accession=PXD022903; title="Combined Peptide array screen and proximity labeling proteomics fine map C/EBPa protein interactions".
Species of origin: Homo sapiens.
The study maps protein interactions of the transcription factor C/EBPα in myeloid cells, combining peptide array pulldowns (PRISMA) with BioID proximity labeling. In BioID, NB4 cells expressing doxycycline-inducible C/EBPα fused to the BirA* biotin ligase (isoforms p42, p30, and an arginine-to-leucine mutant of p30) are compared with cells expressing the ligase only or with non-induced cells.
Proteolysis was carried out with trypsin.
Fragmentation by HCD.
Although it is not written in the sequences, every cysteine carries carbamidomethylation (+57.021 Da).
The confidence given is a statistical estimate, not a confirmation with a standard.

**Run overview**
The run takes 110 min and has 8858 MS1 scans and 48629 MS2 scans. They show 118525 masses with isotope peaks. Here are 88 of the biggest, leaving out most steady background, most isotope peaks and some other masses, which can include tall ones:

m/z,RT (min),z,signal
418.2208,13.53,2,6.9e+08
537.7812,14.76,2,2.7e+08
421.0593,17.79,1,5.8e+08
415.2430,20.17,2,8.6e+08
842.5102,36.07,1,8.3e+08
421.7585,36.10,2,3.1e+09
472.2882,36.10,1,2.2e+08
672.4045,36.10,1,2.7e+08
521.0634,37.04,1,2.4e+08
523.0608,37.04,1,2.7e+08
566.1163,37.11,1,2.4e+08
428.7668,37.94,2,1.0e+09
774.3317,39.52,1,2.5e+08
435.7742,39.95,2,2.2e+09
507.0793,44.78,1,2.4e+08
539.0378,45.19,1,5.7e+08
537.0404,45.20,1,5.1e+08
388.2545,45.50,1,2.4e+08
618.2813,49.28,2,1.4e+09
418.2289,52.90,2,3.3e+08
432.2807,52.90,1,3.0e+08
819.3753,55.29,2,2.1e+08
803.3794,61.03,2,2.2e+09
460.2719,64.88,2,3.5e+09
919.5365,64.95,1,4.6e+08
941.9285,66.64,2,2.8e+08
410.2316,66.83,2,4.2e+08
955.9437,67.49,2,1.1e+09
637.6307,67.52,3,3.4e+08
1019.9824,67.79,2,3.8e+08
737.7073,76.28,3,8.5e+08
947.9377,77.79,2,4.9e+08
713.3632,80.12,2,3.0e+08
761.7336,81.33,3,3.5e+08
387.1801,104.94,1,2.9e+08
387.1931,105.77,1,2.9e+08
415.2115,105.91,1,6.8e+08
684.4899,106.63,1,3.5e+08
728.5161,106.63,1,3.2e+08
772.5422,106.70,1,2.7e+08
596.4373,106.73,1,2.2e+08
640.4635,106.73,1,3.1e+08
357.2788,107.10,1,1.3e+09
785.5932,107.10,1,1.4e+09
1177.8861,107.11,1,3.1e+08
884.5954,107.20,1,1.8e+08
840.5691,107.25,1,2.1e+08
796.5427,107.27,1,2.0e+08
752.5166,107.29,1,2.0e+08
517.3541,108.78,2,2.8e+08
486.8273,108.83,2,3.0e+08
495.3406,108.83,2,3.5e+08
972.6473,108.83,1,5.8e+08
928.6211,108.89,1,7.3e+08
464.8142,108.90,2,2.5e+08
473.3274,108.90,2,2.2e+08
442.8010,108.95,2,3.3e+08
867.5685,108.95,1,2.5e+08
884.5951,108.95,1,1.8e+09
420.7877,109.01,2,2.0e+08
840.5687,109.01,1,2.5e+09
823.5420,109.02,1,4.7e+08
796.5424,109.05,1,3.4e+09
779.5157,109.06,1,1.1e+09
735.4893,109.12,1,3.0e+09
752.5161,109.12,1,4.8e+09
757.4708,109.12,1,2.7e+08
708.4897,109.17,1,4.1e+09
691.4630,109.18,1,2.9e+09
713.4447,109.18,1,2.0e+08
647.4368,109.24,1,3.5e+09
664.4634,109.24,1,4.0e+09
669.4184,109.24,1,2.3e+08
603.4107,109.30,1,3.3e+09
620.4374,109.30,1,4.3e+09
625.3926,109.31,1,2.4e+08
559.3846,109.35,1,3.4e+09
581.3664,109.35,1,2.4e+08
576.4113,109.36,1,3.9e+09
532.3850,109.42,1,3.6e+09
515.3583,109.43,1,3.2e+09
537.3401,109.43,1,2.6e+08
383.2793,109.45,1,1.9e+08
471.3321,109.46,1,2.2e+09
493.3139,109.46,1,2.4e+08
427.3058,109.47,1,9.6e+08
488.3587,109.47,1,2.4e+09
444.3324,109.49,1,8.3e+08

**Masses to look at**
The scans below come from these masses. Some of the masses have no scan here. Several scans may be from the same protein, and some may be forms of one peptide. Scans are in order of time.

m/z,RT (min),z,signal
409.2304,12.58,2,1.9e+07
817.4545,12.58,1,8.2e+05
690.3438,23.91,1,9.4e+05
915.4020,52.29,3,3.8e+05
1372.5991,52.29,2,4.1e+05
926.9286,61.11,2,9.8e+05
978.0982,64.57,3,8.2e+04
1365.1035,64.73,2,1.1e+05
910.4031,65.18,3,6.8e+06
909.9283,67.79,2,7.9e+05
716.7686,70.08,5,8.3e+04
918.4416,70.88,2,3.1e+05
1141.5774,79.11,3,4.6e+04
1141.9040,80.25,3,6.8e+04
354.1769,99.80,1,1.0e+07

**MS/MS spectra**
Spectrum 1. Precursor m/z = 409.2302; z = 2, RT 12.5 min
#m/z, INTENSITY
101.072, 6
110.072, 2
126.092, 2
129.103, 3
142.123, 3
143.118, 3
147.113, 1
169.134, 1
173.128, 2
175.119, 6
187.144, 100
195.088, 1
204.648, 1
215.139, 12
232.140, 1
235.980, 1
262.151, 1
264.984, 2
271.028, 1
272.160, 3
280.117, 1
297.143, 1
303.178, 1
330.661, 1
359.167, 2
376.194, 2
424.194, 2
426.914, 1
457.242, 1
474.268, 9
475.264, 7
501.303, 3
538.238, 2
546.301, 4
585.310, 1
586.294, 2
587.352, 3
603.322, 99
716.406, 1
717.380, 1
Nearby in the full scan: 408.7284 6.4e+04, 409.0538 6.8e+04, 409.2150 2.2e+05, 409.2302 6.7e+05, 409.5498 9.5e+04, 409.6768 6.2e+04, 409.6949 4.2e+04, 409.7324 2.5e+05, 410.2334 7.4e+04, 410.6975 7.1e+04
Assignments:
y1: 175.119
y2: 262.151
y3: 376.194
y4: 475.264
y5: 546.301
y6: 603.322
y7: 716.406
b2: 215.139
b3: 272.160
y3-NH3: 359.167
y6-H2O: 585.310
y6-NH3: 586.294
a2: 187.144
Peptide call: TIGAVNSR
Confidence: high, 99%

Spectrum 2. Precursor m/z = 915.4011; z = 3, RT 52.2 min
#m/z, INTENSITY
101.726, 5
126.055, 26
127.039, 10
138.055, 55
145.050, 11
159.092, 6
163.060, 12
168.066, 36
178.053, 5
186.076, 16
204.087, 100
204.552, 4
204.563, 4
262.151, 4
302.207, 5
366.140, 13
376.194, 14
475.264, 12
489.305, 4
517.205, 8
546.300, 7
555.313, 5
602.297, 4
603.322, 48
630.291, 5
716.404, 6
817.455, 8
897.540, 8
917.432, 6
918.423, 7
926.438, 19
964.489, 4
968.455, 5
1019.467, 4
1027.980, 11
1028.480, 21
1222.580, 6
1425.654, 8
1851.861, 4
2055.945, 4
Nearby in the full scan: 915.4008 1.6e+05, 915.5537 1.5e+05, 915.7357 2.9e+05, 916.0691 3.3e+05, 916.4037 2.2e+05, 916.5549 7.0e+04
Assignments:
y2: 262.151
y3: 376.194
y4: 475.264
y5: 546.300
y6: 603.322
y7: 716.404
y8: 817.455
y9: 964.489
y12: 1222.580
b4: 517.205
b5: 630.291
a5: 602.297
HexNAc fragment oxonium: 138.055
HexNAc-2H2O oxonium: 168.066
HexNAc-H2O oxonium: 186.076
HexNAc oxonium: 204.087
HexHexNAc oxonium: 366.140
Y0++: 926.438
Y1++: 1027.980
Y0: 1851.861
immonium W: 159.092
Y1++ 13C: 1028.480
Peptide call: WTNDLGSN(+892.32)M(+15.99)TIGAVNSR
Confidence: fairly high, 90%

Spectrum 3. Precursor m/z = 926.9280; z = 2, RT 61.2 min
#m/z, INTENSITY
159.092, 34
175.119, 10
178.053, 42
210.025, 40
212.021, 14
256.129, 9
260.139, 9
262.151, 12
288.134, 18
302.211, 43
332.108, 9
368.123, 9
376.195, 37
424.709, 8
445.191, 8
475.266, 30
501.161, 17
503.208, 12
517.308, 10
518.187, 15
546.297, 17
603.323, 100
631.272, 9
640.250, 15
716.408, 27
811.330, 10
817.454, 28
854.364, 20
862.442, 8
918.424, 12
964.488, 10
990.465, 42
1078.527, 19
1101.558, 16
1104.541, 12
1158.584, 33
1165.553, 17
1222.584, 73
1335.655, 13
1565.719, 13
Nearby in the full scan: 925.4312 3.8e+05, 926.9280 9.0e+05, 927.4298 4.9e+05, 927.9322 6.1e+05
Against scan 1, the neutral mass is about 1035.40 Da heavier. Shared peaks include that scan's y1, y2, y3, y4, y5, y6 and y7.
Assignments:
y1: 175.119
y2: 262.151
y3: 376.195
y4: 475.266
y5: 546.297
y6: 603.323
y7: 716.408
y8: 817.454
y9: 964.488
y10: 1078.527
y11: 1165.553
y12: 1222.584
y13: 1335.655
y15: 1565.719
b2: 288.134
b4: 518.187
b5: 631.272
y11-CH4SO: 1101.558
y12-CH4SO: 1158.584
b4-NH3: 501.161
a2: 260.139
parent-NH3++: 918.424
internal-TN(+0.98)D: 332.108
internal-TN(+0.98)DL: 445.191
immonium W: 159.092
Peptide call: WTN(+0.98)DLGSNM(+15.99)TIGAVNSR
Confidence: fairly high, 95%

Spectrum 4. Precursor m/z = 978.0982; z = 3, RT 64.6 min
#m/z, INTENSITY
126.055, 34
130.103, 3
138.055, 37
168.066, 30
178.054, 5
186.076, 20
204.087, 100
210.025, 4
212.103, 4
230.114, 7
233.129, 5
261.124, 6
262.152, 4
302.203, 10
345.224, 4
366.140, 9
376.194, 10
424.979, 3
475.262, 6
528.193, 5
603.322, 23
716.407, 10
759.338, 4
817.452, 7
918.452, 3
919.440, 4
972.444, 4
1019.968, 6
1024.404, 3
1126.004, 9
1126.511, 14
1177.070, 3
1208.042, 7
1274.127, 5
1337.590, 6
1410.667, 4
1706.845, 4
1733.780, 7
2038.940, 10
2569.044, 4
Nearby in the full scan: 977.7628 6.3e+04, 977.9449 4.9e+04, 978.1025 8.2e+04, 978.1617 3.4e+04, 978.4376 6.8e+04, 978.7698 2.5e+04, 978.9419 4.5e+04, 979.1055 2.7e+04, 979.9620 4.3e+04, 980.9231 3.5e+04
Assignments: -
Peptide call: no peptide assigned

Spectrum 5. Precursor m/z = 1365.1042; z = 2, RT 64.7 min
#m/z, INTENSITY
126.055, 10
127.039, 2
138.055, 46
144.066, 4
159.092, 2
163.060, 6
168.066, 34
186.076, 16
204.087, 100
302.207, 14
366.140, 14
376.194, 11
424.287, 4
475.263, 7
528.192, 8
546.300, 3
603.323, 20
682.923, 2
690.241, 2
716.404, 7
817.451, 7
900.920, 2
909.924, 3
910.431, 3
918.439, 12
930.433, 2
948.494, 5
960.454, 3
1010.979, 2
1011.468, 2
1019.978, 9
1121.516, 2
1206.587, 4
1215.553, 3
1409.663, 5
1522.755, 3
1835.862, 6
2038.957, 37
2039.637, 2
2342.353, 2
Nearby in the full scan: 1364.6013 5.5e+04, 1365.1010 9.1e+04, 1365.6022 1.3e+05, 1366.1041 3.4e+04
Assignments:
y3: 376.194
y4: 475.263
y5: 546.300
y6: 603.323
y7: 716.404
y8: 817.451
y9: 948.494
y12: 1206.587
b11-H2O: 1215.553
HexNAc fragment oxonium: 138.055
HexNAc fragment oxonium: 144.066
HexNAc-2H2O oxonium: 168.066
HexNAc-H2O oxonium: 186.076
HexNAc oxonium: 204.087
HexHexNAc oxonium: 366.140
Hex2HexNAc oxonium: 528.192
Y0++: 918.439
Y1++: 1019.978
Y2++: 1121.516
Y0: 1835.862
Y1: 2038.957
immonium W: 159.092
Peptide call: WTNDLGSN(+892.32)MTIGAVNSR via the M+1 peak
Confidence: fairly high, 90%

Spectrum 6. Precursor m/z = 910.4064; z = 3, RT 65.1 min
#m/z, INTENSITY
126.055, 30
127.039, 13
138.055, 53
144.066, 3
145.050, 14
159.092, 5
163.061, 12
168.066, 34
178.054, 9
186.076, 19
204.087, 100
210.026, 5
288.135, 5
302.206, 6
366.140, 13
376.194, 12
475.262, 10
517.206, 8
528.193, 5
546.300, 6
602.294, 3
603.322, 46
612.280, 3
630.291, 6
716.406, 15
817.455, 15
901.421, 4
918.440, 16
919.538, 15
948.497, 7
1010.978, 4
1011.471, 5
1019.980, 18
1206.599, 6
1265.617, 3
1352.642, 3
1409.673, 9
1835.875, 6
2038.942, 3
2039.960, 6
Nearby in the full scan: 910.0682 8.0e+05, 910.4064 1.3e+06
Assignments:
y3: 376.194
y4: 475.262
y5: 546.300
y6: 603.322
y7: 716.406
y8: 817.455
y9: 948.497
y12: 1206.599
b2: 288.135
b4: 517.206
b5: 630.291
b5-H2O: 612.280
a5: 602.294
HexNAc fragment oxonium: 138.055
HexNAc fragment oxonium: 144.066
HexNAc-2H2O oxonium: 168.066
HexNAc-H2O oxonium: 186.076
HexNAc oxonium: 204.087
HexHexNAc oxonium: 366.140
Hex2HexNAc oxonium: 528.193
Y0++: 918.440
Y1++: 1019.980
Y0: 1835.875
Y1: 2038.942
immonium W: 159.092
Y1 13C: 2039.960
Peptide call: WTNDLGSN(+892.32)MTIGAVNSR via the M+1 peak
Confidence: fairly high, 90%

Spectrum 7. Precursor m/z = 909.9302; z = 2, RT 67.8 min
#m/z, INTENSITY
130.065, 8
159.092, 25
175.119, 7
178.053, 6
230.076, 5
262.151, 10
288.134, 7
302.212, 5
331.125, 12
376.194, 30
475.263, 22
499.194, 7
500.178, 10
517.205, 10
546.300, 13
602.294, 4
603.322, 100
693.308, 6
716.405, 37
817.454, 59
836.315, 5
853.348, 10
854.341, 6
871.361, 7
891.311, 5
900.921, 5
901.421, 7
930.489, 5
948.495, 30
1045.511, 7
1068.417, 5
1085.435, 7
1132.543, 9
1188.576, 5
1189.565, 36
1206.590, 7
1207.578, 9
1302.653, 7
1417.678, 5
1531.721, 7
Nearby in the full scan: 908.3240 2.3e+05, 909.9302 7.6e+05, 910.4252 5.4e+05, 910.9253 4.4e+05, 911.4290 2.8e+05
Relative to scan 1, this peptide measures about 1001.40 Da heavier. Recurring here: scan 1's y1, y2, y3, y4, y5, y6 and y7.
Assignments:
y1: 175.119
y2: 262.151
y3: 376.194
y4: 475.263
y5: 546.300
y6: 603.322
y7: 716.405
y8: 817.454
y9: 948.495
y10: 1045.511
y11: 1132.543
y12: 1189.565
y13: 1302.653
y14: 1417.678
y15: 1531.721
b2: 288.134
b4: 517.205
b8: 871.361
y9-H2O: 930.489
b4-H2O: 499.194
b4-NH3: 500.178
b8-H2O: 853.348
b8-NH3: 854.341
b10-H2O: 1085.435
parent-H2O++: 900.921
parent-NH3++: 901.421
internal-ND: 230.076
internal-TND: 331.125
immonium W: 159.092
Peptide call: WTNDLGSN(-17.03)MTIGAVNSR
Confidence: medium, 75%
Other contenders: another sequence or form - very low, 25%

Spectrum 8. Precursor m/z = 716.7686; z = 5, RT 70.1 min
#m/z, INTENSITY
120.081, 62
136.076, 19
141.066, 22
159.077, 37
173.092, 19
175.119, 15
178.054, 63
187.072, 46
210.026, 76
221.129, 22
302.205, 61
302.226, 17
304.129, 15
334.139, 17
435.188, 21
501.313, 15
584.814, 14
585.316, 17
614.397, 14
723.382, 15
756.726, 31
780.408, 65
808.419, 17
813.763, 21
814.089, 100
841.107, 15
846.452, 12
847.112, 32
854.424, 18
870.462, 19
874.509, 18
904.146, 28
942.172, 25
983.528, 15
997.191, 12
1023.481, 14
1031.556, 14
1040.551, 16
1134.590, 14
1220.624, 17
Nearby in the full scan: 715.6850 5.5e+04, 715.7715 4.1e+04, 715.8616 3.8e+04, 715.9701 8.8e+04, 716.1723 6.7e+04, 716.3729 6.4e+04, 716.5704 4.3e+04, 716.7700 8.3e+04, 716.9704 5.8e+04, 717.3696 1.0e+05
Assignments:
y1: 175.119
y9: 1031.556
y10++: 584.814
y18++: 1040.551
y20++: 1134.590
y20+++: 756.726
y21+++: 780.408
y22++: 1220.624
y22+++: 814.089
y23+++: 847.112
y26+++: 942.172
b2: 187.072
b3: 334.139
b4: 435.188
b10-H2O: 1023.481
a2: 159.077
internal-TA: 173.092
immonium F: 120.081
immonium Y: 136.076
y10++ 13C: 585.316
Peptide call: GEFTGTYITAVTATSN(+0.98)EIKESPLHGTQNTINKR
Confidence: low, 45%
Other contenders: another sequence or form - low, 55%

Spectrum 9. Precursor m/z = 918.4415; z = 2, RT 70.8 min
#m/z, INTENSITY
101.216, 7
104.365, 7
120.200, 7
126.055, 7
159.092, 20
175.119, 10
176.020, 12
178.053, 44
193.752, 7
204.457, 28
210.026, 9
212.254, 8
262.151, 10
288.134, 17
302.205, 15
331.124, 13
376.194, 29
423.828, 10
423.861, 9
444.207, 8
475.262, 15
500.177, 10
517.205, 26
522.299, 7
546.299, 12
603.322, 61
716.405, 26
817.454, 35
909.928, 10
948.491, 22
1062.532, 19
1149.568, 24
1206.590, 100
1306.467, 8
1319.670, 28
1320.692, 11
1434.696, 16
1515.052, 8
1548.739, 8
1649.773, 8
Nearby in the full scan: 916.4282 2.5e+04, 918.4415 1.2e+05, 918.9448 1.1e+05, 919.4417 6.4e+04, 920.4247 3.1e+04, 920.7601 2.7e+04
Against scan 1, the neutral mass is about 1018.42 Da heavier. Recurring here: that scan's y1, y2, y3, y4, y5, y6 and y7.
Assignments:
y1: 175.119
y2: 262.151
y3: 376.194
y4: 475.262
y5: 546.299
y6: 603.322
y7: 716.405
y8: 817.454
y9: 948.491
y10: 1062.532
y11: 1149.568
y12: 1206.590
y13: 1319.670
y14: 1434.696
y15: 1548.739
b2: 288.134
b4: 517.205
b4-NH3: 500.177
parent-NH3++: 909.928
internal-TND: 331.124
internal-TNDL: 444.207
immonium W: 159.092
Peptide call: WTNDLGSNMTIGAVNSR
Confidence: high, 99%

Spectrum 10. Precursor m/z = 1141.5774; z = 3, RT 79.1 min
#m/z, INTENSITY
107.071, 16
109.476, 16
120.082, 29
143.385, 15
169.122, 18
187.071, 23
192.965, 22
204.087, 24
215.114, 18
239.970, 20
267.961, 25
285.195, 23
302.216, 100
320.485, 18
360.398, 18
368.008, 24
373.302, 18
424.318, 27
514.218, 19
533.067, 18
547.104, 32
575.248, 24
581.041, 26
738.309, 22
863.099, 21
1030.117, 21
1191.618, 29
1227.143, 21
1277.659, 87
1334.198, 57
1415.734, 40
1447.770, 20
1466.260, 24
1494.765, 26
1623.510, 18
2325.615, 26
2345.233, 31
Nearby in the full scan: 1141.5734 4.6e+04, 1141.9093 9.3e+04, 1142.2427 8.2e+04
Assignments:
y22++: 1191.618
y23++: 1227.143
y24++: 1277.659
y25++: 1334.198
y26++: 1415.734
y27++: 1466.260
y28++: 1494.765
b2: 187.071
b6-H2O: 575.248
b7-H2O: 738.309
immonium F: 120.082
Peptide call: GEFTGTYITAVTATSNEIKESPLHGTQNTINK
Confidence: fairly high, 90%

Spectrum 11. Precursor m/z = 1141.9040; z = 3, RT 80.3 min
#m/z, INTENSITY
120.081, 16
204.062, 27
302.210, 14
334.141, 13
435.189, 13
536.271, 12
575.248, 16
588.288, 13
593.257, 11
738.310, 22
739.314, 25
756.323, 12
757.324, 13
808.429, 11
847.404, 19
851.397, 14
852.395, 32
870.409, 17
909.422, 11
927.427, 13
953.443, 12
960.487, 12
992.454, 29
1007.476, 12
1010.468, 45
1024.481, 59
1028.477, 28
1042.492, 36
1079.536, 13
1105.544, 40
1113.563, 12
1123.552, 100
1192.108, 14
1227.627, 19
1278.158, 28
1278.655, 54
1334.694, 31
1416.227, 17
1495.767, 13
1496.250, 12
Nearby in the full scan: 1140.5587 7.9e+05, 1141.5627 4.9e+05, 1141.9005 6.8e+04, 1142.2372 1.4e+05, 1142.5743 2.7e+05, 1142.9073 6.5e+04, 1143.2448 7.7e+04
Assignments:
y22++: 1192.108
y23++: 1227.627
y24++: 1278.158
y25++: 1334.694
y26++: 1416.227
b3: 334.141
b4: 435.189
b6: 593.257
b7: 756.323
b6-H2O: 575.248
b7-H2O: 738.310
b8-H2O: 851.397
immonium F: 120.081
y24++ 13C: 1278.655
Peptide call: GEFTGTYITAVTATSNEIKESPLHGTQNTIN(+0.98)K
Confidence: very low, 15%
Other contenders: GEFTGTYITAVTATSN(+0.98)EIKESPLHGTQNTINK - very low, 15%; GEFTGTYITAVTATSNEIKESPLHGTQN(+0.98)TINK - very low, 10%; GEFTGTYITAVTATSNEIKESPLHGTQ(+0.98)NTINK - very low, 10%; another sequence or form - low, 50%
The doubt is over which residue is modified.

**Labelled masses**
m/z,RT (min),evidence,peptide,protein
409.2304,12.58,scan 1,TIGAVNSR,"AVD of Gallus gallus, a contaminant"
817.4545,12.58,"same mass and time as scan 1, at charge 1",TIGAVNSR,"AVD of Gallus gallus, a contaminant"
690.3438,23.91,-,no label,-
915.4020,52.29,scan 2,WTNDLGSN(+892.32)M(+15.99)TIGAVNSR,"AVD of Gallus gallus, a contaminant"
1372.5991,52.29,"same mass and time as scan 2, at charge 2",WTNDLGSN(+892.32)M(+15.99)TIGAVNSR,"AVD of Gallus gallus, a contaminant"
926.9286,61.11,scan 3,WTN(+0.98)DLGSNM(+15.99)TIGAVNSR,"AVD of Gallus gallus, a contaminant"
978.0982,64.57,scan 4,no label,-
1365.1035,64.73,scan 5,WTNDLGSN(+892.32)MTIGAVNSR via the M+1 peak,"AVD of Gallus gallus, a contaminant"
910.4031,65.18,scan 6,WTNDLGSN(+892.32)MTIGAVNSR via the M+1 peak,"AVD of Gallus gallus, a contaminant"
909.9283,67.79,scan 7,WTNDLGSN(-17.03)MTIGAVNSR (uncertain),"AVD of Gallus gallus, a contaminant, if the peptide is right"
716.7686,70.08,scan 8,GEFTGTYITAVTATSN(+0.98)EIKESPLHGTQNTINKR (only a guess),"AVD of Gallus gallus, a contaminant, if the peptide is right"
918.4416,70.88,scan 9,WTNDLGSNMTIGAVNSR,"AVD of Gallus gallus, a contaminant"
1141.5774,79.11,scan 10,GEFTGTYITAVTATSNEIKESPLHGTQNTINK,"AVD of Gallus gallus, a contaminant"
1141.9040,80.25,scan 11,GEFTGTYITAVTATSNEIKESPLHGTQNTIN(+0.98)K (only a guess),"AVD of Gallus gallus, a contaminant, if the peptide is right"
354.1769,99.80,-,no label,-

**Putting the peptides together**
- Scans 1, 2, 3, 5, 6, 9 and 10: 3 peptides of Avidin (AVD, P02701, Gallus gallus), a common contaminant. These scans cover residues 34-82 of its 152 residues. Scans 7, 8 and 11 may belong here too.